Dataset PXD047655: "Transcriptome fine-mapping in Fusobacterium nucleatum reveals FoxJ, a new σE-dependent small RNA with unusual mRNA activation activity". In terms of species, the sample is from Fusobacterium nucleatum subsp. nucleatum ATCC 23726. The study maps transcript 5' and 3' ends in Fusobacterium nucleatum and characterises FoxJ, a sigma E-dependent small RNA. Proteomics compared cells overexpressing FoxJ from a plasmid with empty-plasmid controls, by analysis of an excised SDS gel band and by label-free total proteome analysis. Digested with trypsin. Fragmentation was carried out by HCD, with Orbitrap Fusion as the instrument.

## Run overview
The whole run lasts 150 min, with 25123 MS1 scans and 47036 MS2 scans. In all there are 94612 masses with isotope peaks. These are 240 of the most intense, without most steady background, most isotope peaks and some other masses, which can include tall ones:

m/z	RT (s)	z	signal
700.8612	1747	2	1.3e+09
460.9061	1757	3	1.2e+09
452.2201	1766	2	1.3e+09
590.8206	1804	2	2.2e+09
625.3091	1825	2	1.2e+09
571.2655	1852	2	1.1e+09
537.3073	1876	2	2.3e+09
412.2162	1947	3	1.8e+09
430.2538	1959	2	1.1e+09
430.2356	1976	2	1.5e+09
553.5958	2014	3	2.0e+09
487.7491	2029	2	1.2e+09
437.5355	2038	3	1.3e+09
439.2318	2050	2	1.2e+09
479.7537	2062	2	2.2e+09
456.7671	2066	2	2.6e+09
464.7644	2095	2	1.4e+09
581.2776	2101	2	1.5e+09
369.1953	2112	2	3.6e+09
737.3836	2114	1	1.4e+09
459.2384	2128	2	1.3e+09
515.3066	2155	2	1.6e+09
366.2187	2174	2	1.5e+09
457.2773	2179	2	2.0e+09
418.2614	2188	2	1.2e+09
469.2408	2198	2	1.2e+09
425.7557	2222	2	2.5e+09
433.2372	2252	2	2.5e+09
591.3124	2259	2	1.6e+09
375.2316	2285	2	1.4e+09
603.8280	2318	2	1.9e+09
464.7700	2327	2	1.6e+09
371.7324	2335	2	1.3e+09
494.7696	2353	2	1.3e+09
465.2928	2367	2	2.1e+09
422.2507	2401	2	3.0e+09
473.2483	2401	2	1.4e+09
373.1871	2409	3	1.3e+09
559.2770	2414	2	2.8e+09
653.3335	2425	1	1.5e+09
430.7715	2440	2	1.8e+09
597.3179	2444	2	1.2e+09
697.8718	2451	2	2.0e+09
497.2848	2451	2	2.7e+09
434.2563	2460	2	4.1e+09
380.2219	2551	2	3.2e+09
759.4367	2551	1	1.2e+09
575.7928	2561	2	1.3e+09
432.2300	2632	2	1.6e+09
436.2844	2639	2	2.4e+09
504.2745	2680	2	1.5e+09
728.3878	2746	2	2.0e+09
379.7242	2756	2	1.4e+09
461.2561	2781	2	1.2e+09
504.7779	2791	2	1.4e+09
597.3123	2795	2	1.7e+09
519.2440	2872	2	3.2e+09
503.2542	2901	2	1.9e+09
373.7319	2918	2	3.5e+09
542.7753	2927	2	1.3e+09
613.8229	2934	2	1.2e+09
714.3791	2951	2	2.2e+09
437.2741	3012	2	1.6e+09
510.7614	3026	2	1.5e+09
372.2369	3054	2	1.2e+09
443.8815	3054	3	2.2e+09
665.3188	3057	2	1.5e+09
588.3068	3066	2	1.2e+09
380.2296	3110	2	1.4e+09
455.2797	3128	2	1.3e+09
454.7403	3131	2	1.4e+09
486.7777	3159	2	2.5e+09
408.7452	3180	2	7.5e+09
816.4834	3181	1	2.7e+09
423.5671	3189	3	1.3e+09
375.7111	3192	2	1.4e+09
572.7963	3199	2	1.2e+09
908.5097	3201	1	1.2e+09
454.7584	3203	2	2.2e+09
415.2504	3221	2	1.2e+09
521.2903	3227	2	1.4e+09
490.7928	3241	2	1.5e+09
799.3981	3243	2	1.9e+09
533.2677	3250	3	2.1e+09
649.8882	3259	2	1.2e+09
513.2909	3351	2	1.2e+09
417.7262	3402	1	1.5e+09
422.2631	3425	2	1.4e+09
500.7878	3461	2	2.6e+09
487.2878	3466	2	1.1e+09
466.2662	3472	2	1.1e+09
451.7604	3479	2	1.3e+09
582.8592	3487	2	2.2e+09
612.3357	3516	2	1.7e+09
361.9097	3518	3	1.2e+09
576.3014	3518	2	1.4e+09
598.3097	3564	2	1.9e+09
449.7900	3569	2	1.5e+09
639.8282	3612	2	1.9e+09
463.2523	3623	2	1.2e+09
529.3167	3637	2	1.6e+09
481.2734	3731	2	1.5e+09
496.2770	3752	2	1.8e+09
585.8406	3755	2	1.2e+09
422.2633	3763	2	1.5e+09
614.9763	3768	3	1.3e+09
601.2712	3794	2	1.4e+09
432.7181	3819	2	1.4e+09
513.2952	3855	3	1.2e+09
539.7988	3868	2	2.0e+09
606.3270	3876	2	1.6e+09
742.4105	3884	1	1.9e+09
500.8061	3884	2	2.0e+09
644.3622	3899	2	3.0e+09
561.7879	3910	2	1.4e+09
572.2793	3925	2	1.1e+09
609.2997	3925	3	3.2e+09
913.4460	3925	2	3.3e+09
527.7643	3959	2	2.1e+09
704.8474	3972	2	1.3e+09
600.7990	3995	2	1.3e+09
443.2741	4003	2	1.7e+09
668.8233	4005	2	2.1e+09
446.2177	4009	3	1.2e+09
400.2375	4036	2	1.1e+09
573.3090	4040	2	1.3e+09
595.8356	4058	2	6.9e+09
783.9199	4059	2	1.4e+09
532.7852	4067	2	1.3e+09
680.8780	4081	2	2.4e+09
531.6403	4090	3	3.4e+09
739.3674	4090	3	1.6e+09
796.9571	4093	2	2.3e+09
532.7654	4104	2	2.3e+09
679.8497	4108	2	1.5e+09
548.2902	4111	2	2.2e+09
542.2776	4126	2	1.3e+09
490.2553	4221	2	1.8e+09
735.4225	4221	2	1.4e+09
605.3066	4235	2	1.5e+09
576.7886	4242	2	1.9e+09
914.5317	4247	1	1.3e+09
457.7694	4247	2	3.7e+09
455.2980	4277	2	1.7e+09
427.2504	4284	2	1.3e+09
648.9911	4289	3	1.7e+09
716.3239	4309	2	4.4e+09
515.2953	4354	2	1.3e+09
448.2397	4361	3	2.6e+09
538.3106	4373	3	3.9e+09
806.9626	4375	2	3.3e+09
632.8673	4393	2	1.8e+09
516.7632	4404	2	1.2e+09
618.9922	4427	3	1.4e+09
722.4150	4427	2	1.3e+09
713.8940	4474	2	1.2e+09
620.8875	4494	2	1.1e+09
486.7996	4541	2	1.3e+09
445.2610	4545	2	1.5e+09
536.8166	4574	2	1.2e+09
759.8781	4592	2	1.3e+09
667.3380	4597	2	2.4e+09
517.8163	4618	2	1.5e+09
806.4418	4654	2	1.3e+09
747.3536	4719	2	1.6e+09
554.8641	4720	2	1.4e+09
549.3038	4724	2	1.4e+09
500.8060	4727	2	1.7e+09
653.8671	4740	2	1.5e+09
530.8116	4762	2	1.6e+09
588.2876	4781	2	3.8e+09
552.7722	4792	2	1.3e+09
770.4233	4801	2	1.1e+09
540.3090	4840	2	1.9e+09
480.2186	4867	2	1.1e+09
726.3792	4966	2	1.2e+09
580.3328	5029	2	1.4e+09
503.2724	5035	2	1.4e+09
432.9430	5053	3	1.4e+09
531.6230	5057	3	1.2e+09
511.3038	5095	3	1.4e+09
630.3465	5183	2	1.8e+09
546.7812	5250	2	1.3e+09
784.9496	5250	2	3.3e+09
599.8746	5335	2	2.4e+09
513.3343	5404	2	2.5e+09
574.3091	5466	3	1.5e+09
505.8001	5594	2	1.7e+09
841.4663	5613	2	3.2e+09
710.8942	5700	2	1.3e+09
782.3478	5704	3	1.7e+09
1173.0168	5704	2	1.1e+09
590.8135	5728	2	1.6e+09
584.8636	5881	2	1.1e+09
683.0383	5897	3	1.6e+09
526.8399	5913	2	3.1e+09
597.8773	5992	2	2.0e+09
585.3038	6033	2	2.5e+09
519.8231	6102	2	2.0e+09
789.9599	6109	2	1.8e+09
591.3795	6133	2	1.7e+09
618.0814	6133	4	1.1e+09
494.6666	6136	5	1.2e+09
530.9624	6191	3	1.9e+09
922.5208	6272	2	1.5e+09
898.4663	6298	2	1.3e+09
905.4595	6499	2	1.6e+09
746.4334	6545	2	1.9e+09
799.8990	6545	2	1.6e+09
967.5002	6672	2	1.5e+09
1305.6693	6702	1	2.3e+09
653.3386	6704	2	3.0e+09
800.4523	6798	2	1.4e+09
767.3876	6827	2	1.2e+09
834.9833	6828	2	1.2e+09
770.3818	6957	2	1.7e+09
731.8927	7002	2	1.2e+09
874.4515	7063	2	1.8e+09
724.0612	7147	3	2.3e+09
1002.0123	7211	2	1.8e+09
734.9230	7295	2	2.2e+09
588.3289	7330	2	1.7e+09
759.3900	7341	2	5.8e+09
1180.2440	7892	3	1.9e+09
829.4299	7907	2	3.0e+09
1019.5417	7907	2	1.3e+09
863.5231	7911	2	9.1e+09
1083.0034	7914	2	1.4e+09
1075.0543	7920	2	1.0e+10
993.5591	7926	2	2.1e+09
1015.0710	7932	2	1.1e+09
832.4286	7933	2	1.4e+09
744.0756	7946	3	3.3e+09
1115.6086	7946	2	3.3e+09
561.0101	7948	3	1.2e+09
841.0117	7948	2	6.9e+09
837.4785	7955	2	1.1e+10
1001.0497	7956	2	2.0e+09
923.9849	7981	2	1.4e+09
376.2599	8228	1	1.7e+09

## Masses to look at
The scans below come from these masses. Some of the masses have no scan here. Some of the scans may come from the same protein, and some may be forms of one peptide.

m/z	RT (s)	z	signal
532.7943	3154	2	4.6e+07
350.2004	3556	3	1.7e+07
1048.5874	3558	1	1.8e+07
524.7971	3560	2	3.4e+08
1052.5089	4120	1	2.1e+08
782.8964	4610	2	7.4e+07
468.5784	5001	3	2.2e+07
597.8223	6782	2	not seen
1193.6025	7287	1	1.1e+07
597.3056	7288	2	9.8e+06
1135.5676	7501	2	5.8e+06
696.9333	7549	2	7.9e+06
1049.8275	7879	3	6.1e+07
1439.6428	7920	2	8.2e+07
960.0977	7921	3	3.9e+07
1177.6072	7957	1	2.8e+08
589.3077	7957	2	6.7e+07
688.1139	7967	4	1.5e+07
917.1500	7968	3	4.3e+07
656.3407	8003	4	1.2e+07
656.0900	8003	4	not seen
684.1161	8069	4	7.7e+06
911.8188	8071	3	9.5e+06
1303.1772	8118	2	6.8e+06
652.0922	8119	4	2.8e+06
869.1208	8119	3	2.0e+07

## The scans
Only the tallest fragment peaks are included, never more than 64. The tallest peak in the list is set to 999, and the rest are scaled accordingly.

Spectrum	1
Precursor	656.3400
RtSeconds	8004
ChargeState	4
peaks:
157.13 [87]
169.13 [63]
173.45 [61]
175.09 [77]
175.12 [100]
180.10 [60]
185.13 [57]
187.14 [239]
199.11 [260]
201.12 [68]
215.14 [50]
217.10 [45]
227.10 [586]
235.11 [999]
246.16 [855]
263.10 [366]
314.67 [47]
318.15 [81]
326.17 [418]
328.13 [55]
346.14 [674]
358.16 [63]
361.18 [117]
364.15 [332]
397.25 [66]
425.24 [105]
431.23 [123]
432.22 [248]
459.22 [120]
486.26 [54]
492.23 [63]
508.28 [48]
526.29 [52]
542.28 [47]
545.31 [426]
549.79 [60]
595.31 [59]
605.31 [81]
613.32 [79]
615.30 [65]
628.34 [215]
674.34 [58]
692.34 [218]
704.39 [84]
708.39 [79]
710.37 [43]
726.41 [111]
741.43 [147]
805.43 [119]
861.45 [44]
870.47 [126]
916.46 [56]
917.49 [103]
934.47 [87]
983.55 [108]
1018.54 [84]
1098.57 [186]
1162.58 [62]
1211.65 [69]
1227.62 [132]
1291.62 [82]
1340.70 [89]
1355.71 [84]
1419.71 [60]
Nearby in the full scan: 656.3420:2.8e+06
Peptide call: DFTIPEVVTSIKEDIELM(+15.99)LADAR picked at isotope +1 [0.99]
From: Ferritin-like protein (HMPREF0397_0956, D5RCM1)
Peak assignments: 157.13 [int(LA-28)], 175.12 [y1], 185.13 [int(LA)], 187.14 [int(TI-28)], 199.11 [int(PE-28)], 201.12 [int(VT)], 215.14 [int(TI)], 227.10 [int(PE)], 235.11 [a2], 246.16 [y2], 263.10 [b2], 326.17 [int(PEV)], 346.14 [b3-18], 358.16 [int(EDI)], 361.18 [y3], 364.15 [b3], 425.24 [int(PEVV)], 432.22 [y4], 459.22 [b4-18], 486.26 [int(IKED)], 526.29 [int(PEVVT)], 545.31 [y5], 613.32 [int(PEVVTS)], 628.34 [y6-64], 674.34 [y6-18], 692.34 [y6], 710.37 [y12(2+)], 741.43 [y7-64], 805.43 [y7], 870.47 [y8-64], 916.46 [y8-18], 934.47 [y8], 983.55 [y9-64], 1098.57 [y10-64], 1162.58 [y10], 1227.62 [y11-64], 1291.62 [y11], 1355.71 [y12-64], 1419.71 [y12]

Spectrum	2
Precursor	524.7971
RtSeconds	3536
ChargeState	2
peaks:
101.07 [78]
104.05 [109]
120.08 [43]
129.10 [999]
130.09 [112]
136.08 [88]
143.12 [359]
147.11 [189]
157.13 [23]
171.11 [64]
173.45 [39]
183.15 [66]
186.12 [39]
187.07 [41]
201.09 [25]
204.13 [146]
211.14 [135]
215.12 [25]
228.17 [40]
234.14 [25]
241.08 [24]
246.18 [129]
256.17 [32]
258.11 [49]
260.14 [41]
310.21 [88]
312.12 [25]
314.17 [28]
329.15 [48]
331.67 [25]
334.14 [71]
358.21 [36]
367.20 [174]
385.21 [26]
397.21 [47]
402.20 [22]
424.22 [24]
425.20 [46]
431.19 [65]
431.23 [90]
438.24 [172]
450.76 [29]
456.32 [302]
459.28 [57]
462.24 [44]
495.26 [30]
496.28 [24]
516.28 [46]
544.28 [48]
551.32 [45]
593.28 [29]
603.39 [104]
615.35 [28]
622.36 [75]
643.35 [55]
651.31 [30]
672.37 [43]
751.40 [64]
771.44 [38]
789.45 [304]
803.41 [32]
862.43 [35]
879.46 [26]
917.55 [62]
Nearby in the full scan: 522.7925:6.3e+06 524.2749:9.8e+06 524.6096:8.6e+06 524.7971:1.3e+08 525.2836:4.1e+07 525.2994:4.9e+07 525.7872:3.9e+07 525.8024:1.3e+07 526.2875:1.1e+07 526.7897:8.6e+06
Peptide call: MKGEFPLVK [0.99]
From: Ferritin-like protein (HMPREF0397_0956, D5RCM1)
Peak assignments: 104.05 [imm M], 120.08 [imm F], 129.10 [y1-18], 130.09 [y1-17], 147.11 [y1], 228.17 [y2-18], 246.18 [y2], 260.14 [b2], 310.21 [int(PLV)], 334.14 [int(GEF)], 358.21 [int(FPL)], 431.19 [int(GEFP)], 450.76 [y8-17(2+)], 456.32 [y4], 459.28 [y8(2+)], 462.24 [int(KGEF)], 516.28 [precursor-17(2+)], 593.28 [b5], 603.39 [y5], 771.44 [y7-18], 789.45 [y7], 803.41 [b7], 917.55 [y8]
Probably mixed in: GIQEAIAYGK [z=2] - 171.11 [b2], 204.13 [y2], 367.20 [y3], 438.24 [y4], 551.32 [y5], 622.36 [y6], 751.40 [y7], 879.46 [y8]

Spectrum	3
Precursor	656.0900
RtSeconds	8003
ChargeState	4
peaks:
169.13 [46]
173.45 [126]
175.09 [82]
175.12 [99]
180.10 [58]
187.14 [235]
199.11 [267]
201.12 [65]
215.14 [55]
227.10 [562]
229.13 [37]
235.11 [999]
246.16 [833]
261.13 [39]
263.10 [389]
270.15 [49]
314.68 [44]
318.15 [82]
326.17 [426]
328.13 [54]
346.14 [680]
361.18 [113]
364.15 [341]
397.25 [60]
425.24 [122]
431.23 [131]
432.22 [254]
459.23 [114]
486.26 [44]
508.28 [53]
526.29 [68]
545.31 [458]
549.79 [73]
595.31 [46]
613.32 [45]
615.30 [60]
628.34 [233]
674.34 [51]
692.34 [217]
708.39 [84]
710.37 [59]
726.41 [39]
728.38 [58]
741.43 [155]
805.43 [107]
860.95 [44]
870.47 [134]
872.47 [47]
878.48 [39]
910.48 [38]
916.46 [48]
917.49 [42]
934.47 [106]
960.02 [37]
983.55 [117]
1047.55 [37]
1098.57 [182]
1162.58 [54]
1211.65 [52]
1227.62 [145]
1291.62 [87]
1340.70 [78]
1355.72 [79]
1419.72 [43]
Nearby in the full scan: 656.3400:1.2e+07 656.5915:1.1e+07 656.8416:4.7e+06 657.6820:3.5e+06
Peptide call: DFTIPEVVTSIKEDIELM(+15.99)LADAR [0.99]
From: Ferritin-like protein (HMPREF0397_0956, D5RCM1)
Peak assignments: 175.12 [y1], 187.14 [int(TI-28)], 199.11 [int(PE-28)], 201.12 [int(VT)], 215.14 [int(TI)], 227.10 [int(PE)], 229.13 [y2-17], 235.11 [a2], 246.16 [y2], 261.13 [int(LM(+15.99))], 263.10 [b2], 326.17 [int(PEV)], 346.14 [b3-18], 361.18 [y3], 364.15 [b3], 425.24 [int(PEVV)], 432.22 [y4], 459.23 [b4-18], 486.26 [int(IKED)], 526.29 [int(PEVVT)], 545.31 [y5], 613.32 [int(PEVVTS)], 628.34 [y6-64], 674.34 [y6-18], 692.34 [y6], 710.37 [y12(2+)], 741.43 [y7-64], 805.43 [y7], 860.95 [y15(2+)], 870.47 [y8-64], 878.48 [y16-64(2+)], 910.48 [y16(2+)], 916.46 [y8-18], 934.47 [y8], 960.02 [y17(2+)], 983.55 [y9-64], 1047.55 [y9], 1162.58 [y10], 1227.62 [y11-64], 1291.62 [y11], 1355.72 [y12-64], 1419.72 [y12]

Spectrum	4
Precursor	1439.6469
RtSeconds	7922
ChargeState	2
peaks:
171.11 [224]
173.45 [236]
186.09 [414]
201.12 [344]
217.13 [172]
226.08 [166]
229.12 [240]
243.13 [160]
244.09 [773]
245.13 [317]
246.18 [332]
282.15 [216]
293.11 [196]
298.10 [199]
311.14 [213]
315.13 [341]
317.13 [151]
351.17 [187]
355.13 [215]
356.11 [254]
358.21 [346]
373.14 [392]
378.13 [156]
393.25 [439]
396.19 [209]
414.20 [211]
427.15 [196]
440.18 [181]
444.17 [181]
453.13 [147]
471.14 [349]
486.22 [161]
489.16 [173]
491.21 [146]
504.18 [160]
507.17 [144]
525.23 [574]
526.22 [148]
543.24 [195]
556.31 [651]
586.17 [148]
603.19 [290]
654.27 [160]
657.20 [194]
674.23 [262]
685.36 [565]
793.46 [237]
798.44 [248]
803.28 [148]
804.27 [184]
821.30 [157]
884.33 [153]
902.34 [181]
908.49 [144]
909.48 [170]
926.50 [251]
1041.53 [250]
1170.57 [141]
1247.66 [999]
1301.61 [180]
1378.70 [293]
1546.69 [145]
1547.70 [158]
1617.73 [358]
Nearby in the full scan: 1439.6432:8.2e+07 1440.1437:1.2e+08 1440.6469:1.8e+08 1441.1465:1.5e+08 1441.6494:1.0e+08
Peptide call: EVANEEDDFLVANMMEDQIEYFVK [0.99]
From: Ferritin-like protein (HMPREF0397_0956, D5RCM1)
Peak assignments: 201.12 [a2], 229.12 [b2], 246.18 [y2], 282.15 [b3-18], 315.13 [int(ANE)], 317.13 [int(ANM)], 355.13 [int(NEE-18)], 373.14 [int(NEE)], 378.13 [int(DDF)], 393.25 [y3], 396.19 [b4-18], 414.20 [b4], 440.18 [int(EYF)], 444.17 [int(ANEE)], 486.22 [int(EDQI)], 491.21 [int(DDFL)], 504.18 [int(MEDQ)], 507.17 [int(EDDF)], 525.23 [b5-18], 526.22 [b5-17], 543.24 [b5], 556.31 [y4], 654.27 [b6-18], 685.36 [y5], 798.44 [y6], 884.33 [b8-18], 902.34 [b8], 908.49 [y7-18], 909.48 [y7-17], 926.50 [y7], 1041.53 [y8], 1170.57 [y9], 1301.61 [y10], 1546.69 [y12], 1547.70 [y12 M+1], 1617.73 [y13]

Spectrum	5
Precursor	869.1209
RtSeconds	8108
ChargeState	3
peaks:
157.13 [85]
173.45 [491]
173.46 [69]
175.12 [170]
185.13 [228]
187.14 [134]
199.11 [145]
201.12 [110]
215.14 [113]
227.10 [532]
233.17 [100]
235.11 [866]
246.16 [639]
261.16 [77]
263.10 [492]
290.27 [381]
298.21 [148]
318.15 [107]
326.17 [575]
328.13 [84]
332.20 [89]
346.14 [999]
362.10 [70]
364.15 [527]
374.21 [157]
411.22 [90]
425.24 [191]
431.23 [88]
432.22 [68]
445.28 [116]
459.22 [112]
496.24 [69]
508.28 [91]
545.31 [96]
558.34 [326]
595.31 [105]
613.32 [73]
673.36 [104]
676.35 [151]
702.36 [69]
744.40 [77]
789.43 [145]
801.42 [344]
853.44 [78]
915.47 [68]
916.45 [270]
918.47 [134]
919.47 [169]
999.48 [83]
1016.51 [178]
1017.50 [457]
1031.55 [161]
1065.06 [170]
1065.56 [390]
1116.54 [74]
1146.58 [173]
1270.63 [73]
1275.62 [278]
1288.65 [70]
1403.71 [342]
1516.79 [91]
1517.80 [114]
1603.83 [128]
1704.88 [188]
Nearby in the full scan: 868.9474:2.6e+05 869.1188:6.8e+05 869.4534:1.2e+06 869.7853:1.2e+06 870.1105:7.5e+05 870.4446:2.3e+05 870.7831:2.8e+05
Against scan 3, this peptide measures about 15.99 Da lighter. The peaks in common include that scan's b2, b3, y1, y2, y4 and y5. Moved by the same mass: that scan's y6 to 676.35, y7 to 789.43, y8 to 918.47, y9 to 1031.55, y10 to 1146.58.
Peptide call: DFTIPEVVTSIKEDIELMLADAR [0.99]
From: Ferritin-like protein (HMPREF0397_0956, D5RCM1)
Peak assignments: 157.13 [int(LA-28)], 175.12 [y1], 185.13 [int(LA)], 187.14 [int(TI-28)], 199.11 [int(PE-28)], 201.12 [int(VT)], 215.14 [int(TI)], 227.10 [int(PE)], 235.11 [a2], 246.16 [y2], 263.10 [b2], 326.17 [int(PEV)], 346.14 [b3-18], 364.15 [b3], 425.24 [int(PEVV)], 432.22 [y4], 459.22 [b4-18], 545.31 [y5], 613.32 [int(PEVVTS)], 676.35 [y6], 702.36 [y12(2+)], 789.43 [y7], 918.47 [y8], 1031.55 [y9], 1065.06 [y19(2+)], 1065.56 [y19(2+) M+1], 1146.58 [y10], 1275.62 [y11], 1403.71 [y12], 1516.79 [y13], 1517.80 [y13 M+1], 1603.83 [y14], 1704.88 [y15]

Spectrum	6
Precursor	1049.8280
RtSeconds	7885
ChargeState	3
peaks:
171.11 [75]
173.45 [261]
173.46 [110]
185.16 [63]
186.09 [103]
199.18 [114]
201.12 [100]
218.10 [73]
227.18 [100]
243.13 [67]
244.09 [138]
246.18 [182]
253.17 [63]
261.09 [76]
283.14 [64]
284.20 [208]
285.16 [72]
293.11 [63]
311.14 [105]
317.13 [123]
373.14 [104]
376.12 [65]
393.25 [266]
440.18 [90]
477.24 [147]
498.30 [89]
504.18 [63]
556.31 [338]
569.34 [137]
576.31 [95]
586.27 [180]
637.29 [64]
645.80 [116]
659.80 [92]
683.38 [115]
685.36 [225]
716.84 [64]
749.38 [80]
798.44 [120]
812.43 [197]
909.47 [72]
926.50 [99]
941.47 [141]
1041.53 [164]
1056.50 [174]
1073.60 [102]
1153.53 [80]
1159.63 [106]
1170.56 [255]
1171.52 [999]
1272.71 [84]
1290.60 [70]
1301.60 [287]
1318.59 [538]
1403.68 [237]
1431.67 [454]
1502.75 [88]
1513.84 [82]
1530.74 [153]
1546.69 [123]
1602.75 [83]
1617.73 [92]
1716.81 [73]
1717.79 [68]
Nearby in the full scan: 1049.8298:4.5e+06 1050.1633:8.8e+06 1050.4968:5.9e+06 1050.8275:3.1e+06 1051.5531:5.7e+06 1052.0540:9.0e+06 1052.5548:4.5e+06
Compared with scan 4, this peptide measures about 269.18 Da heavier. Shared peaks include that scan's y5, y6, y7, y8, y9, y10, y12 and y13. Shifted by that mass: that scan's b2 to 498.30 (b4 here), b4 to 683.38 (b6 here), b5 to 812.43 (b7 here), b8 to 1171.52 (b10 here).
Peptide call: IREVANEEDDFLVANMMEDQIEYFVK [0.99]
From: Ferritin-like protein (HMPREF0397_0956, D5RCM1)
Peak assignments: 171.11 [int(VA)], 186.09 [int(AN)], 243.13 [int(IE)], 244.09 [int(NE)], 246.18 [y2], 253.17 [b2-17], 261.09 [int(ME)], 283.14 [int(YF-28)], 284.20 [int(LVA)], 285.16 [int(VAN)], 293.11 [int(EY)], 311.14 [int(YF)], 317.13 [int(ANM)], 373.14 [int(NEE)], 376.12 [int(MED)], 393.25 [y3], 440.18 [int(EYF)], 498.30 [b4], 504.18 [int(MEDQ)], 556.31 [y4], 569.34 [b5], 586.27 [b10(2+)], 659.80 [b11(2+)], 683.38 [b6], 685.36 [y5], 798.44 [y6], 812.43 [b7], 909.47 [y7-17], 926.50 [y7], 941.47 [b8], 1041.53 [y8], 1056.50 [b9], 1170.56 [y9], 1171.52 [b10], 1290.60 [a11], 1301.60 [y10], 1318.59 [b11], 1403.68 [a12], 1431.67 [b12], 1502.75 [a13], 1530.74 [b13], 1546.69 [y12], 1617.73 [y13]

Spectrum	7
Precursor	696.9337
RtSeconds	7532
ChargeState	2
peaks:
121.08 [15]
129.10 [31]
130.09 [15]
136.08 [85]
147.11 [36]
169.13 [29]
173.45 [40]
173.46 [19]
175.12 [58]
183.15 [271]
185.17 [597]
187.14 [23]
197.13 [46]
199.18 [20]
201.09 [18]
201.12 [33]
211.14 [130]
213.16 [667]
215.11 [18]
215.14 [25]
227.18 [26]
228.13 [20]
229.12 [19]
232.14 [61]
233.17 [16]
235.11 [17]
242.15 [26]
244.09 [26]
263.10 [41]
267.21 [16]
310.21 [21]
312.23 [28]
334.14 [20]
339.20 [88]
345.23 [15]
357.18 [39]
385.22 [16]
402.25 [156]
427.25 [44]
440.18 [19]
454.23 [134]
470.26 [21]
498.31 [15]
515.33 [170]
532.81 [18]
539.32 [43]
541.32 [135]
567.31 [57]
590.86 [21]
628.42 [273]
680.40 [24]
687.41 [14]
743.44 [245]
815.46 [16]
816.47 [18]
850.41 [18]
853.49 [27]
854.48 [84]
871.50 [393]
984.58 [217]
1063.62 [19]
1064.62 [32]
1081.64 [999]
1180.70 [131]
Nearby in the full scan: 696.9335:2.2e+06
Peptide call: VIVPLQDILGLGR [0.99]
From: 4-alpha-glucanotransferase (malQ, D5RDL6)
Peak assignments: 169.13 [int(VP-28)], 175.12 [y1], 183.15 [int(PL-28)], 185.17 [a2], 197.13 [int(VP)], 199.18 [int(IL-28)], 201.12 [int(DI-28)], 211.14 [int(PL)], 213.16 [b2], 215.11 [y2-17], 227.18 [int(IL)], 228.13 [int(GLG)], 229.12 [int(DI)], 232.14 [y2], 242.15 [int(LQ)], 244.09 [int(QD)], 310.21 [int(IVP)], 312.23 [b3], 339.20 [int(PLQ)], 345.23 [y3], 357.18 [int(LQD)], 385.22 [y4-17], 402.25 [y4], 427.25 [y8-18(2+)], 454.23 [int(PLQD)], 470.26 [int(LQDI)], 498.31 [y5-17], 515.33 [y5], 532.81 [y10-17(2+)], 541.32 [y10(2+)], 567.31 [int(PLQDI)], 590.86 [y11(2+)], 628.42 [y6], 680.40 [int(PLQDIL)], 743.44 [y7], 853.49 [y8-18], 854.48 [y8-17], 871.50 [y8], 984.58 [y9], 1063.62 [y10-18], 1064.62 [y10-17], 1081.64 [y10], 1180.70 [y11]

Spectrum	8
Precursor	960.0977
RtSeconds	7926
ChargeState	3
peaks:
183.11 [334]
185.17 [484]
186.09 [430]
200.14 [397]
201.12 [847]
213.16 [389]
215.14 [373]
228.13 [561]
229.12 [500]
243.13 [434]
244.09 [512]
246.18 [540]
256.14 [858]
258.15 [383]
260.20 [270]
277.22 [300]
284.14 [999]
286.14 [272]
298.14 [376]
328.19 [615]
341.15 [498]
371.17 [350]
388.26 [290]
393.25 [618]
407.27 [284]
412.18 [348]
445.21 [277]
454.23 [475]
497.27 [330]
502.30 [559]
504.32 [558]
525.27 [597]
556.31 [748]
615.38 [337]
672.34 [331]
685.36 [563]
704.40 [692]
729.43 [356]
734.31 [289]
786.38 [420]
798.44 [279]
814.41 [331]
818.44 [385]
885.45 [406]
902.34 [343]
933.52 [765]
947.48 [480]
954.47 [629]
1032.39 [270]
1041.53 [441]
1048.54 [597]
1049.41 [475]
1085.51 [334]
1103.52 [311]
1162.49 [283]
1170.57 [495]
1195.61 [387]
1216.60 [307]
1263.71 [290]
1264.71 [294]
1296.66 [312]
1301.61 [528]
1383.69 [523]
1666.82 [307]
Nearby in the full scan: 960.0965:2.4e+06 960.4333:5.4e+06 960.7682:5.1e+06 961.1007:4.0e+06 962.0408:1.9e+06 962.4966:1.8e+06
The same neutral mass as scan 4, at another charge and at about the same time. Recurring here: scan 4's y2, y3, y4, y5, y6, y8, y9 and y10.
Peptide call: EVANEEDDFLVANMMEDQIEYFVK [0.99]
From: Ferritin-like protein (HMPREF0397_0956, D5RCM1)
Peak assignments: 201.12 [a2], 229.12 [b2], 246.18 [y2], 393.25 [y3], 556.31 [y4], 685.36 [y5], 798.44 [y6], 902.34 [b8], 1032.39 [b9-17], 1041.53 [y8], 1049.41 [b9], 1162.49 [b10], 1170.57 [y9], 1301.61 [y10]

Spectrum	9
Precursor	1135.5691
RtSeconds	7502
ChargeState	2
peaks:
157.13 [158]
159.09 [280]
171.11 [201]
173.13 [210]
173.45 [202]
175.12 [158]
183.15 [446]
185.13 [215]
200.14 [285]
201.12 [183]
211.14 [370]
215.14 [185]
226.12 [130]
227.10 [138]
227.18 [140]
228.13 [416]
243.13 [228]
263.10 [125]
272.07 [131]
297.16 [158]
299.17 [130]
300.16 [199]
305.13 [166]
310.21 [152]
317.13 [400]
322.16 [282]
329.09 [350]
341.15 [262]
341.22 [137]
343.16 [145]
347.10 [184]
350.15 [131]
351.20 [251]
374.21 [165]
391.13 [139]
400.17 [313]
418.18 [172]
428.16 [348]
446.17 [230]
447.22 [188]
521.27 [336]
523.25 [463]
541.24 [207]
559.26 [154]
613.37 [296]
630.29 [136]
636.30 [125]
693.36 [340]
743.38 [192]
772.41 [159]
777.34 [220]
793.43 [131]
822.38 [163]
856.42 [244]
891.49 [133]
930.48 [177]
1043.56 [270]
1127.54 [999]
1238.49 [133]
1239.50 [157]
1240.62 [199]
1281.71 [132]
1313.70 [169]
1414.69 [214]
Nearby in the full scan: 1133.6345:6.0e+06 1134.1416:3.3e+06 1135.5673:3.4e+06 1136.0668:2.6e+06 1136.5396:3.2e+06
Peptide call: EC(+57.02)GVLLAISSLPSSYGIGDFGK [0.99]
From: 4-alpha-glucanotransferase (malQ, D5RDL6)
Peak assignments: 228.13 [int(GIG)], 272.07 [b2-18], 317.13 [int(C(+57.02)GV)], 329.09 [b3-18], 343.16 [int(GIGD)], 347.10 [b3], 351.20 [y3], 418.18 [a4], 428.16 [b4-18], 446.17 [b4], 523.25 [y5], 541.24 [b5-18], 559.26 [b5], 693.36 [y7], 743.38 [b7], 856.42 [y8], 1127.54 [y11], 1240.62 [y12], 1414.69 [y14]

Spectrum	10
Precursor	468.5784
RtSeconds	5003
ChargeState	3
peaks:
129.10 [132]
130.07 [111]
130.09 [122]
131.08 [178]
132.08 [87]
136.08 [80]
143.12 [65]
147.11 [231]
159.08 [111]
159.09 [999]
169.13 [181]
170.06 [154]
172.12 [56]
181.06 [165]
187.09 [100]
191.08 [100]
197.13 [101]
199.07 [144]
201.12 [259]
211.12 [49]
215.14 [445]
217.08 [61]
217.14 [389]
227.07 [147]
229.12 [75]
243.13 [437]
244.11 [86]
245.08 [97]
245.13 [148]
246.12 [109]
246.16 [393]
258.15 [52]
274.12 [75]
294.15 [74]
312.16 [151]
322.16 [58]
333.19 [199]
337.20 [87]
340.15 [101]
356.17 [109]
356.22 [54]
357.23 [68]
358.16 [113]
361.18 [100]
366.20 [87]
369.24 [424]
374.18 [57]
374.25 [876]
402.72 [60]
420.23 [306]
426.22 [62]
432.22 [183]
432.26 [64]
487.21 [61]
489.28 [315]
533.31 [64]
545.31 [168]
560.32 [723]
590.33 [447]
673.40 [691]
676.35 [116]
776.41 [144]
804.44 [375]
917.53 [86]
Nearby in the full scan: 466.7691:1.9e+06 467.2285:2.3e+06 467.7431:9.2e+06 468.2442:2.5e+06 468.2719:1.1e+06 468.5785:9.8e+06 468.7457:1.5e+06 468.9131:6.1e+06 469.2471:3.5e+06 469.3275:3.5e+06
Peptide call: EDIELMLADARK [0.99]
From: Ferritin-like protein (HMPREF0397_0956, D5RCM1)
Peak assignments: 129.10 [y1-18], 130.09 [y1-17], 147.11 [y1], 217.08 [a2], 227.07 [b2-18], 245.08 [b2], 337.20 [y6(2+)], 340.15 [b3-18], 356.17 [int(ELM-18)], 356.22 [int(IEL)], 357.23 [y3-17], 358.16 [b3], 374.18 [int(ELM)], 374.25 [y3], 402.72 [y7(2+)], 487.21 [b4], 489.28 [y4], 560.32 [y5], 673.40 [y6], 804.44 [y7], 917.53 [y8]
Probably mixed in: GTWGISWK [z=2] - 159.08 [b2], 333.19 [y2], 420.23 [y3], 533.31 [y4], 590.33 [y5], 776.41 [y6]

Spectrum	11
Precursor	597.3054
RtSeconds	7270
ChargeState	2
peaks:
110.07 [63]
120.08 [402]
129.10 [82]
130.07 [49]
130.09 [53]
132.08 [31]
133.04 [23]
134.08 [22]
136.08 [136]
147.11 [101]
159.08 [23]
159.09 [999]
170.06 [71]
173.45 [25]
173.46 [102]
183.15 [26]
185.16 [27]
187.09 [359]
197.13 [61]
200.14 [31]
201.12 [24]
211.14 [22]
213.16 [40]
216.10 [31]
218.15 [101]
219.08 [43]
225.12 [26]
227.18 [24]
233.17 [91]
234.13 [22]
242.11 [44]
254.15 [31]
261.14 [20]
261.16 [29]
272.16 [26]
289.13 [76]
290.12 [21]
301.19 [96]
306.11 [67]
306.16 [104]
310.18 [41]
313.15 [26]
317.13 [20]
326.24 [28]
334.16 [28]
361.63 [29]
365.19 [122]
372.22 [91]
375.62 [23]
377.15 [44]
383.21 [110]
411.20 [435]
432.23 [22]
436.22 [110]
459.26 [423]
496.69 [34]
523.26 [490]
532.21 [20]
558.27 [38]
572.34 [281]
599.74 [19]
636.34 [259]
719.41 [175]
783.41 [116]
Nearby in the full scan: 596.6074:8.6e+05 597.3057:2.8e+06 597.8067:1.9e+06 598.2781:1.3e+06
Peptide call: (-17.03)-QLWFISAM(+15.99)AK [0.99]
From: Ferritin-like protein (HMPREF0397_0956, D5RCM1)
Peak assignments: 120.08 [imm F], 129.10 [y1-18], 130.09 [y1-17], 147.11 [y1], 159.08 [int(SA)], 159.09 [imm W], 197.13 [a2], 200.14 [y2-18], 201.12 [y2-17], 218.15 [y2], 219.08 [int(AM(+15.99))], 225.12 [b2], 233.17 [int(FI-28)], 254.15 [int(ISA-18)], 261.16 [int(FI)], 272.16 [int(ISA)], 290.12 [int(AM(+15.99)A)], 301.19 [y3-64], 306.11 [int(SAM(+15.99))], 306.16 [int(WF-28)], 334.16 [int(WF)], 365.19 [y3], 372.22 [y4-64], 377.15 [int(SAM(+15.99)A)], 383.21 [a3], 411.20 [b3], 436.22 [y4], 459.26 [y5-64], 523.26 [y5], 558.27 [b4], 572.34 [y6-64], 636.34 [y6], 719.41 [y7-64], 783.41 [y7]

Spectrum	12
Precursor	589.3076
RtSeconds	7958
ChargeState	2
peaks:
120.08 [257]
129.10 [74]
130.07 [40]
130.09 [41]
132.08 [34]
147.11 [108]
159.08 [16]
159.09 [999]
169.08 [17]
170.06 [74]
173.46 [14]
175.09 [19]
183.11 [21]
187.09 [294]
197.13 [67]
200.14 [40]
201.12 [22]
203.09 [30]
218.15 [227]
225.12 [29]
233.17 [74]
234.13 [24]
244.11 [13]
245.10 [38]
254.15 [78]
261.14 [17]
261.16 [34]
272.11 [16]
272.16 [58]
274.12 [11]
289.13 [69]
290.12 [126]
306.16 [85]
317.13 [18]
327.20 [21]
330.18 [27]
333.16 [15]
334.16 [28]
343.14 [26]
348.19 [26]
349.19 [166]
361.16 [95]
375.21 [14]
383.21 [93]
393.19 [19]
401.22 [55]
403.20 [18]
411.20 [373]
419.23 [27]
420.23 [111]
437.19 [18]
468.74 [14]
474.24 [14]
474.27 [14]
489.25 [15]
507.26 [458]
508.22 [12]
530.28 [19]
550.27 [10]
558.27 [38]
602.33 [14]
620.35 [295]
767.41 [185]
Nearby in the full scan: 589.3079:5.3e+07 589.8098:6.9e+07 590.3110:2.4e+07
Against scan 11, this peptide measures about 16.00 Da lighter. Shared peaks include scan 11's b2, b3, b4, y1 and y2. Moved by the same mass: scan 11's y3 to 349.19, y4 to 420.23, y5 to 507.26, y6 to 620.35, y7 to 767.41.
Peptide call: (-17.03)-QLWFISAMAK [0.99]
From: Ferritin-like protein (HMPREF0397_0956, D5RCM1)
Peak assignments: 120.08 [imm F], 129.10 [y1-18], 130.09 [y1-17], 147.11 [y1], 159.09 [imm W], 175.09 [int(AM-28)], 197.13 [a2], 200.14 [y2-18], 201.12 [y2-17], 203.09 [int(AM)], 218.15 [y2], 225.12 [b2], 233.17 [int(FI-28)], 254.15 [int(ISA-18)], 261.16 [int(FI)], 272.11 [int(SAM-18)], 272.16 [int(ISA)], 274.12 [int(AMA)], 290.12 [int(SAM)], 306.16 [int(WF-28)], 330.18 [int(FIS-18)], 334.16 [int(WF)], 348.19 [int(FIS)], 349.19 [y3], 361.16 [int(SAMA)], 375.21 [y7-18(2+)], 383.21 [a3], 393.19 [b3-18], 403.20 [y4-17], 411.20 [b3], 419.23 [int(FISA)], 420.23 [y4], 468.74 [y8-17(2+)], 489.25 [y5-18], 507.26 [y5], 530.28 [a4], 558.27 [b4], 602.33 [y6-18], 620.35 [y6], 767.41 [y7]

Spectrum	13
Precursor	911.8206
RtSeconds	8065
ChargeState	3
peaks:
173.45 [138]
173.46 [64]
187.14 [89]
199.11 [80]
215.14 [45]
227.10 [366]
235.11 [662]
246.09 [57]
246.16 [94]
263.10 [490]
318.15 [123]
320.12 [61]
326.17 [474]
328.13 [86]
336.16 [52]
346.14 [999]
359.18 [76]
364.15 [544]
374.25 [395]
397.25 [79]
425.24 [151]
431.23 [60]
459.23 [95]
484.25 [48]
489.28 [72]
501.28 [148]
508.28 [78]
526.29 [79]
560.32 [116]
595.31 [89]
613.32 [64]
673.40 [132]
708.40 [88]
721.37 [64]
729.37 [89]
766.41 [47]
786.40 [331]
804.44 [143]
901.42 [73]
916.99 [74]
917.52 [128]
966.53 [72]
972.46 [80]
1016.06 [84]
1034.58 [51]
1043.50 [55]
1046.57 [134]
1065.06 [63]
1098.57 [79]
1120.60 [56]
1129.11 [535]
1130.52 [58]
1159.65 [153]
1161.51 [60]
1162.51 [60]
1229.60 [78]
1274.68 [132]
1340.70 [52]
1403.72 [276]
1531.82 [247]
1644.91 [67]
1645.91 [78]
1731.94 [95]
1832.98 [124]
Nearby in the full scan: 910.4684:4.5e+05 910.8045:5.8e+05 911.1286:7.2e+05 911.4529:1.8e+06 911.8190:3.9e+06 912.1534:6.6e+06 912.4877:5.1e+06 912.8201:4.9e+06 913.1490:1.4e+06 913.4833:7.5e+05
Against scan 5, this peptide measures about 128.10 Da heavier. Shared peaks include scan 5's b2 and b3. Moved by the same mass: scan 5's y2 to 374.25 (y3 here), y4 to 560.32 (y5 here), y5 to 673.40 (y6 here), y6 to 804.44 (y7 here), y7 to 917.52 (y8 here).
Peptide call: DFTIPEVVTSIKEDIELMLADARK [0.99]
From: Ferritin-like protein (HMPREF0397_0956, D5RCM1)
Peak assignments: 187.14 [int(TI-28)], 199.11 [int(PE-28)], 215.14 [int(TI)], 227.10 [int(PE)], 235.11 [a2], 263.10 [b2], 326.17 [int(PEV)], 336.16 [a3], 346.14 [b3-18], 364.15 [b3], 374.25 [y3], 425.24 [int(PEVV)], 459.23 [b4-18], 489.28 [y4], 526.29 [int(PEVVT)], 560.32 [y5], 613.32 [int(PEVVTS)], 673.40 [y6], 766.41 [y13(2+)], 804.44 [y7], 916.99 [y16(2+)], 917.52 [y8], 966.53 [y17(2+)], 1016.06 [y18(2+)], 1046.57 [y9], 1120.60 [y20-17(2+)], 1129.11 [y20(2+)], 1159.65 [y10], 1274.68 [y11], 1403.72 [y12], 1531.82 [y13], 1644.91 [y14], 1645.91 [y14 M+1], 1731.94 [y15], 1832.98 [y16]

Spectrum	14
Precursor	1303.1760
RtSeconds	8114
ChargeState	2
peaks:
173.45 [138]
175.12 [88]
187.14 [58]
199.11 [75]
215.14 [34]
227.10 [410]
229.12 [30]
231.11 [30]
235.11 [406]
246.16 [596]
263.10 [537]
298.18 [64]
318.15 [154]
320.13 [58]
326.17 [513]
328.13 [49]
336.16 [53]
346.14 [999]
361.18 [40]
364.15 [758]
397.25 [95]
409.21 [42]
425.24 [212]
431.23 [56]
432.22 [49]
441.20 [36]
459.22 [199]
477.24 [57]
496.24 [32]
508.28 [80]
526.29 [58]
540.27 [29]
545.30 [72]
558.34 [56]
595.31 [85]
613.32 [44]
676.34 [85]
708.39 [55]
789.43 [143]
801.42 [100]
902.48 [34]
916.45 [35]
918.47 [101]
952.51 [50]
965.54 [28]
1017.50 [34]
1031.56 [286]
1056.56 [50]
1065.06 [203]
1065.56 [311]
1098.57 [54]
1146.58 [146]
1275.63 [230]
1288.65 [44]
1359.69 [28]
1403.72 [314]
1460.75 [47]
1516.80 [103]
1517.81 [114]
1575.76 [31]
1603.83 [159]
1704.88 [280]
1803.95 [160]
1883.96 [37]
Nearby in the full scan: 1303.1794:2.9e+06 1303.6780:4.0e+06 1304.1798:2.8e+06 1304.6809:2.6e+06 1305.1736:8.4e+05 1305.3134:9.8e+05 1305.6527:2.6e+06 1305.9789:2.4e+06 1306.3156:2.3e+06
Same neutral mass as scan 5, in a different charge state and at about the same time. Shared peaks include scan 5's y9, y10, y11, y12, y13, y14, y15 and y19(2+).
Peptide call: DFTIPEVVTSIKEDIELMLADAR [0.99]
From: Ferritin-like protein (HMPREF0397_0956, D5RCM1)
Peak assignments: 175.12 [y1], 187.14 [int(TI-28)], 199.11 [int(PE-28)], 215.14 [int(TI)], 227.10 [int(PE)], 229.12 [int(EV)], 235.11 [a2], 246.16 [y2], 263.10 [b2], 326.17 [int(PEV)], 336.16 [a3], 346.14 [b3-18], 361.18 [y3], 364.15 [b3], 425.24 [int(PEVV)], 432.22 [y4], 459.22 [b4-18], 477.24 [b4], 526.29 [int(PEVVT)], 545.30 [y5], 613.32 [int(PEVVTS)], 676.34 [y6], 789.43 [y7], 902.48 [y16(2+)], 918.47 [y8], 1031.56 [y9], 1056.56 [y19-17(2+)], 1065.06 [y19(2+)], 1065.56 [y19(2+) M+1], 1146.58 [y10], 1275.63 [y11], 1403.72 [y12], 1516.80 [y13], 1517.81 [y13 M+1], 1603.83 [y14], 1704.88 [y15], 1803.95 [y16]

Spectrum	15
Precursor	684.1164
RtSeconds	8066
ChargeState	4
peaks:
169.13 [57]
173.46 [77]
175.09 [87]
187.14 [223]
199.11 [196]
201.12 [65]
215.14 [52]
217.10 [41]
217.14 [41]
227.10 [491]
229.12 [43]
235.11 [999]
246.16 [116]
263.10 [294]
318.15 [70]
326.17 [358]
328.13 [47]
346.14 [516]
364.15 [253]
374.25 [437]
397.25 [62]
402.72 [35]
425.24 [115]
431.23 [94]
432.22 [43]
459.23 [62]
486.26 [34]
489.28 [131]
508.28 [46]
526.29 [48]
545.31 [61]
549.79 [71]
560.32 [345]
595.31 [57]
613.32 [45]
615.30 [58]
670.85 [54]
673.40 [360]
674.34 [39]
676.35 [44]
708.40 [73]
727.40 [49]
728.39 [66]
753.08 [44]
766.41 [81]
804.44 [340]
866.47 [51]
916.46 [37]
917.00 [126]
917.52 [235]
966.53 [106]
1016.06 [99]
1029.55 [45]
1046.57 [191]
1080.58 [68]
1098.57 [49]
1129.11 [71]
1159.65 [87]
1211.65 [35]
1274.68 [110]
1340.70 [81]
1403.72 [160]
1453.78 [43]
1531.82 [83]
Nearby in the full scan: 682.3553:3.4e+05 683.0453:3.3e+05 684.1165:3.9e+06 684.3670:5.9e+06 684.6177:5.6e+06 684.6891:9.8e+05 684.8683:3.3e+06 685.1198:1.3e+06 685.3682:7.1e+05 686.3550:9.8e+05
Same neutral mass as scan 13, at another charge and at about the same time. Shared peaks include scan 13's y11, y12, y13, y13(2+), y16(2+), y17(2+), y18(2+) and y20(2+).
Peptide call: DFTIPEVVTSIKEDIELMLADARK [0.99]
From: Ferritin-like protein (HMPREF0397_0956, D5RCM1)
Peak assignments: 187.14 [int(TI-28)], 199.11 [int(PE-28)], 201.12 [int(VT)], 215.14 [int(TI)], 227.10 [int(PE)], 229.12 [int(EV)], 235.11 [a2], 263.10 [b2], 326.17 [int(PEV)], 346.14 [b3-18], 364.15 [b3], 374.25 [y3], 402.72 [y7(2+)], 425.24 [int(PEVV)], 459.23 [b4-18], 486.26 [int(IKED)], 489.28 [y4], 526.29 [int(PEVVT)], 560.32 [y5], 613.32 [int(PEVVTS)], 673.40 [y6], 753.08 [y20(3+)], 766.41 [y13(2+)], 804.44 [y7], 866.47 [y15(2+)], 917.00 [y16(2+)], 966.53 [y17(2+)], 1016.06 [y18(2+)], 1029.55 [y9-17], 1046.57 [y9], 1080.58 [y19(2+)], 1129.11 [y20(2+)], 1159.65 [y10], 1274.68 [y11], 1403.72 [y12], 1531.82 [y13]

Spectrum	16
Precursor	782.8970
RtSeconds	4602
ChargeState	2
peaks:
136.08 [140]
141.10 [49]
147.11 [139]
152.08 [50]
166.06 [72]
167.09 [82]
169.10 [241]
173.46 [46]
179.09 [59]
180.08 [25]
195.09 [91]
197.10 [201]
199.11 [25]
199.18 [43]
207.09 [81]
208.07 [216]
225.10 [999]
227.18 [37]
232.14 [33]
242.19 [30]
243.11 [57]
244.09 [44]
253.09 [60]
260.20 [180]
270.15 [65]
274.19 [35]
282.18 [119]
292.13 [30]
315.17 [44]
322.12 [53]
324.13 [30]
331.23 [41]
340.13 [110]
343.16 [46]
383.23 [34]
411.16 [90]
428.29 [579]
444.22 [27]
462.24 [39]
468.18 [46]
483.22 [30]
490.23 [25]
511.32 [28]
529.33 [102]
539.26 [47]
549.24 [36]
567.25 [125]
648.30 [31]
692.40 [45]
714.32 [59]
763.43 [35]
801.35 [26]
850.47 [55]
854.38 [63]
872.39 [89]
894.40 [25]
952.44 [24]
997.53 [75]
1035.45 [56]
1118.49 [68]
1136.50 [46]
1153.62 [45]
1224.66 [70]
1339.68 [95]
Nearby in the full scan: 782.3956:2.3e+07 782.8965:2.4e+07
Peptide call: none found

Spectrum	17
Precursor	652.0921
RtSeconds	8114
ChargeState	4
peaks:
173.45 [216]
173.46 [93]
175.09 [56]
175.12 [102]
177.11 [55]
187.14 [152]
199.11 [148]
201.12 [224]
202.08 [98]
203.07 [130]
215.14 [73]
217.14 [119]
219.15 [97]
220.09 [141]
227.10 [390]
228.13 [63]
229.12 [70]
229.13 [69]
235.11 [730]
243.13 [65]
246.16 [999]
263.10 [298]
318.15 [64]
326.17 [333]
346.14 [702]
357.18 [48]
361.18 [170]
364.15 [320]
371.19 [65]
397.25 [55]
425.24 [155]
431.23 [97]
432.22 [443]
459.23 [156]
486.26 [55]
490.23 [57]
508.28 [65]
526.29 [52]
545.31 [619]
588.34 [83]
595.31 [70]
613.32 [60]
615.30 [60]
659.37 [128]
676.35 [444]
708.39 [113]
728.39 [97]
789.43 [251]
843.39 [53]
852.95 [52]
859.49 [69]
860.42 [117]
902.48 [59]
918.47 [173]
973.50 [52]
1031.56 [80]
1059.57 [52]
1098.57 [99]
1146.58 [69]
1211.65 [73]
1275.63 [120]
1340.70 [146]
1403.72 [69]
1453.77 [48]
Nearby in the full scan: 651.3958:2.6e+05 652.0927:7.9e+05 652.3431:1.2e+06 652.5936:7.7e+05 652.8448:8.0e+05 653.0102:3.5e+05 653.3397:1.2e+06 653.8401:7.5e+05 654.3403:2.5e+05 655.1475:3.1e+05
The same neutral mass as scan 5, at another charge and at about the same time. Shared peaks include that scan's y5, y6, y7, y8, y9, y10, y11 and y12.
Peptide call: DFTIPEVVTSIKEDIELMLADAR [0.99]
From: Ferritin-like protein (HMPREF0397_0956, D5RCM1)
Peak assignments: 175.12 [y1], 187.14 [int(TI-28)], 199.11 [int(PE-28)], 201.12 [int(VT)], 215.14 [int(TI)], 227.10 [int(PE)], 229.12 [int(EV)], 229.13 [y2-17], 235.11 [a2], 243.13 [int(IE)], 246.16 [y2], 263.10 [b2], 326.17 [int(PEV)], 346.14 [b3-18], 361.18 [y3], 364.15 [b3], 371.19 [int(LADA)], 425.24 [int(PEVV)], 432.22 [y4], 459.23 [b4-18], 486.26 [int(IKED)], 526.29 [int(PEVVT)], 545.31 [y5], 613.32 [int(PEVVTS)], 676.35 [y6], 789.43 [y7], 852.95 [y15(2+)], 902.48 [y16(2+)], 918.47 [y8], 1031.56 [y9], 1146.58 [y10], 1275.63 [y11], 1403.72 [y12]

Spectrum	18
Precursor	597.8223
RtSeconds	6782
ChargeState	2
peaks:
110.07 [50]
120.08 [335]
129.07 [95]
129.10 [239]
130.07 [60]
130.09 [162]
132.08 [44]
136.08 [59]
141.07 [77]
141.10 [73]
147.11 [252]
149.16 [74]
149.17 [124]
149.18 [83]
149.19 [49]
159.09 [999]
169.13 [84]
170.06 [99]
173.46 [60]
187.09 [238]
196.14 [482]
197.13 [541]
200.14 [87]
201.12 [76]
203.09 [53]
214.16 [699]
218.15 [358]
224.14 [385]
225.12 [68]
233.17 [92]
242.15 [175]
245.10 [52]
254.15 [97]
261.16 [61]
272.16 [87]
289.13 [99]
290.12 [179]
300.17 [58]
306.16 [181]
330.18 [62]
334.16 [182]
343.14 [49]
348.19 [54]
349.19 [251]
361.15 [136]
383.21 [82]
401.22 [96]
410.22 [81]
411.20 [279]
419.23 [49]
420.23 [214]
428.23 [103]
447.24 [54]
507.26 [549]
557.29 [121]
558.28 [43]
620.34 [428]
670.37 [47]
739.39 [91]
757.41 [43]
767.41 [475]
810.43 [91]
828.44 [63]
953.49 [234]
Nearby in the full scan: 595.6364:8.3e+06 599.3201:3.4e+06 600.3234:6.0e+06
Relative to scan 12, the neutral mass is about 17.03 Da heavier. Recurring here: scan 12's y1, y2, y3, y4, y5, y6 and y7. Shifted by that mass: that scan's b2 to 242.15, b3 to 428.23.
Peptide call: QLWFISAMAK [0.99]
From: Ferritin-like protein (HMPREF0397_0956, D5RCM1)
Peak assignments: 120.08 [imm F], 129.10 [y1-18], 130.09 [y1-17], 147.11 [y1], 159.09 [imm W], 200.14 [y2-18], 201.12 [y2-17], 203.09 [int(AM)], 214.16 [a2], 218.15 [y2], 224.14 [b2-18], 225.12 [b2-17], 233.17 [int(FI-28)], 242.15 [b2], 254.15 [int(ISA-18)], 261.16 [int(FI)], 272.16 [int(ISA)], 290.12 [int(SAM)], 300.17 [int(LW)], 306.16 [int(WF-28)], 330.18 [int(FIS-18)], 334.16 [int(WF)], 348.19 [int(FIS)], 349.19 [y3], 361.15 [int(SAMA)], 410.22 [b3-18], 411.20 [b3-17], 419.23 [int(FISA)], 420.23 [y4], 428.23 [b3], 447.24 [int(LWF)], 507.26 [y5], 557.29 [b4-18], 620.34 [y6], 670.37 [b5-18], 757.41 [b6-18], 767.41 [y7], 828.44 [b7-18], 953.49 [y8]

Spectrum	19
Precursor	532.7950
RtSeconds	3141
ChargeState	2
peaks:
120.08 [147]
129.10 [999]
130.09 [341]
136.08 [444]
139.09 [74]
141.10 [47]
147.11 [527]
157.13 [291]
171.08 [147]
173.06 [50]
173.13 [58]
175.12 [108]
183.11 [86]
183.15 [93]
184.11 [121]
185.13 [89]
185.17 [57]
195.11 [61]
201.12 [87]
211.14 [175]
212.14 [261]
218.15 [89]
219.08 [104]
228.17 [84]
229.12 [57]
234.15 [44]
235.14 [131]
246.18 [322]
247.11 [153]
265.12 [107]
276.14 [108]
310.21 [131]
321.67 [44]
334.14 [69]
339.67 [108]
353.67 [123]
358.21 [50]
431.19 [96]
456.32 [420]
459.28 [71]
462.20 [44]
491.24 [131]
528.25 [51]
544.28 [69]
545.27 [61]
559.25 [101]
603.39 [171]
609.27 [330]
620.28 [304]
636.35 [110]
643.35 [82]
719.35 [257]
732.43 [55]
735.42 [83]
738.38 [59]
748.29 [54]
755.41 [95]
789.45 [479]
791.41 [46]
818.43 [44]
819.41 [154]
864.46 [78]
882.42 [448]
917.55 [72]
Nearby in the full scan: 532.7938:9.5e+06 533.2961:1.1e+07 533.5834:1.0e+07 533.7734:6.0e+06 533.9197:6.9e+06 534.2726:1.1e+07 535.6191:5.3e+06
Against scan 2, this peptide measures about 16.00 Da heavier. Recurring here: that scan's y1, y2, y4, y5, y7, y8 and y8(2+). Moved by the same mass: scan 2's b2 to 276.14, b5 to 609.27, b7 to 819.41.
Peptide call: M(+15.99)KGEFPLVK [0.99]
From: Ferritin-like protein (HMPREF0397_0956, D5RCM1)
Peak assignments: 120.08 [imm F], 129.10 [y1-18], 130.09 [y1-17], 147.11 [y1], 212.14 [b2-64], 228.17 [y2-18], 246.18 [y2], 276.14 [b2], 310.21 [int(PLV)], 334.14 [int(GEF)], 353.67 [b6(2+)], 358.21 [int(FPL)], 431.19 [int(GEFP)], 456.32 [y4], 459.28 [y8(2+)], 462.20 [b4], 545.27 [b5-64], 603.39 [y5], 609.27 [b5], 732.43 [y6], 755.41 [b7-64], 789.45 [y7], 791.41 [a7], 819.41 [b7], 917.55 [y8]

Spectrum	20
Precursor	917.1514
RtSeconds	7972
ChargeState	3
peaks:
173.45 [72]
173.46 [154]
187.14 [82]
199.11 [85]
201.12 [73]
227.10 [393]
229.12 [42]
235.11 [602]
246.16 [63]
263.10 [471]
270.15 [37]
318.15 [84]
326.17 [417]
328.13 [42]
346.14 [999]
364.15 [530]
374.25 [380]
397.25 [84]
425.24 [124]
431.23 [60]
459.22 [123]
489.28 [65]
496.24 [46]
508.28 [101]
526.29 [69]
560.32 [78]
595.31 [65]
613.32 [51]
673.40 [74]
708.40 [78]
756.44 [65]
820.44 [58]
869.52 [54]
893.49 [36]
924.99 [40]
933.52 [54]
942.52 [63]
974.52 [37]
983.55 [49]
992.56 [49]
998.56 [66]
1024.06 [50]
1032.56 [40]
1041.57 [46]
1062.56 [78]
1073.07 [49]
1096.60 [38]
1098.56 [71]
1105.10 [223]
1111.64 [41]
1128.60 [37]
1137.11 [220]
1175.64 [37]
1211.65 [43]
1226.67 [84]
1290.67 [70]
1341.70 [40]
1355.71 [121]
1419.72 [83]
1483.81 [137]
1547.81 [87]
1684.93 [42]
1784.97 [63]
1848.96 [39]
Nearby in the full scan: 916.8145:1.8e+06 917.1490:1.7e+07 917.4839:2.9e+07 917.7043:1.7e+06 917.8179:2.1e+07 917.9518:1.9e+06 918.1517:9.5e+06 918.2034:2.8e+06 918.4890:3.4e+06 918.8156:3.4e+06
Compared with scan 13, the neutral mass is about 15.99 Da heavier. Recurring here: scan 13's b2, b3, y3, y4, y5 and y6. Moved by the same mass: scan 13's y7 to 820.44, y8 to 933.52, y9 to 1062.56, y10 to 1175.64, y11 to 1290.67.
Peptide call: DFTIPEVVTSIKEDIELM(+15.99)LADARK [0.99]
From: Ferritin-like protein (HMPREF0397_0956, D5RCM1)
Peak assignments: 199.11 [int(PE-28)], 201.12 [int(VT)], 227.10 [int(PE)], 229.12 [int(EV)], 235.11 [a2], 263.10 [b2], 326.17 [int(PEV)], 346.14 [b3-18], 364.15 [b3], 374.25 [y3], 425.24 [int(PEVV)], 459.22 [b4-18], 489.28 [y4], 526.29 [int(PEVVT)], 560.32 [y5], 613.32 [int(PEVVTS)], 673.40 [y6], 756.44 [y7-64], 820.44 [y7], 869.52 [y8-64], 924.99 [y16(2+)], 933.52 [y8], 998.56 [y9-64], 1024.06 [y18(2+)], 1062.56 [y9], 1105.10 [y20-64(2+)], 1111.64 [y10-64], 1128.60 [y20-17(2+)], 1137.11 [y20(2+)], 1175.64 [y10], 1226.67 [y11-64], 1290.67 [y11], 1355.71 [y12-64], 1419.72 [y12], 1483.81 [y13-64], 1547.81 [y13], 1784.97 [y16-64], 1848.96 [y16]

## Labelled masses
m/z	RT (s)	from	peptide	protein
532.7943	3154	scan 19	M(+15.99)KGEFPLVK	Ferritin-like protein (D5RCM1)
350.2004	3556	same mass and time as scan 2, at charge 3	MKGEFPLVK	Ferritin-like protein (D5RCM1)
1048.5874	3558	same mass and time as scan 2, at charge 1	MKGEFPLVK	Ferritin-like protein (D5RCM1)
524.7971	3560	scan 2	MKGEFPLVK	Ferritin-like protein (D5RCM1)
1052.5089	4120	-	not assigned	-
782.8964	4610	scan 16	not assigned	-
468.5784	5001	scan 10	EDIELMLADARK	Ferritin-like protein (D5RCM1)
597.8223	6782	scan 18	QLWFISAMAK	Ferritin-like protein (D5RCM1)
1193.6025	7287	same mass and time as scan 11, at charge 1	(-17.03)-QLWFISAM(+15.99)AK	Ferritin-like protein (D5RCM1)
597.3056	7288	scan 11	(-17.03)-QLWFISAM(+15.99)AK	Ferritin-like protein (D5RCM1)
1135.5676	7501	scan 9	EC(+57.02)GVLLAISSLPSSYGIGDFGK	malQ
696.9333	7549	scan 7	VIVPLQDILGLGR	malQ
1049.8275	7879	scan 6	IREVANEEDDFLVANMMEDQIEYFVK	Ferritin-like protein (D5RCM1)
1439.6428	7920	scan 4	EVANEEDDFLVANMMEDQIEYFVK	Ferritin-like protein (D5RCM1)
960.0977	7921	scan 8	EVANEEDDFLVANMMEDQIEYFVK	Ferritin-like protein (D5RCM1)
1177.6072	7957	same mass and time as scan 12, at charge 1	(-17.03)-QLWFISAMAK	Ferritin-like protein (D5RCM1)
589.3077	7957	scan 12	(-17.03)-QLWFISAMAK	Ferritin-like protein (D5RCM1)
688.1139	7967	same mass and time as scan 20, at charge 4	DFTIPEVVTSIKEDIELM(+15.99)LADARK	Ferritin-like protein (D5RCM1)
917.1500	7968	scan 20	DFTIPEVVTSIKEDIELM(+15.99)LADARK	Ferritin-like protein (D5RCM1)
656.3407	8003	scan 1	DFTIPEVVTSIKEDIELM(+15.99)LADAR picked at isotope +1	Ferritin-like protein (D5RCM1)
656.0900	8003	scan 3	DFTIPEVVTSIKEDIELM(+15.99)LADAR	Ferritin-like protein (D5RCM1)
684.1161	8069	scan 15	DFTIPEVVTSIKEDIELMLADARK	Ferritin-like protein (D5RCM1)
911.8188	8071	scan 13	DFTIPEVVTSIKEDIELMLADARK	Ferritin-like protein (D5RCM1)
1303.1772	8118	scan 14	DFTIPEVVTSIKEDIELMLADAR	Ferritin-like protein (D5RCM1)
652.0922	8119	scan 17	DFTIPEVVTSIKEDIELMLADAR	Ferritin-like protein (D5RCM1)
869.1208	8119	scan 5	DFTIPEVVTSIKEDIELMLADAR	Ferritin-like protein (D5RCM1)

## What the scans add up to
- Scans 1, 2, 3, 4, 5, 6, 8, 10, 11, 12, 13, 14, 15, 17, 18, 19 and 20: 7 peptides of Ferritin-like protein (HMPREF0397_0956, D5RCM1). These scans cover residues 60-68 and 85-144 of its 144 residues.
- Scans 7 and 9: 2 peptides of 4-alpha-glucanotransferase (malQ, D5RDL6). These scans cover residues 4-25 and 445-457 of its 506 residues.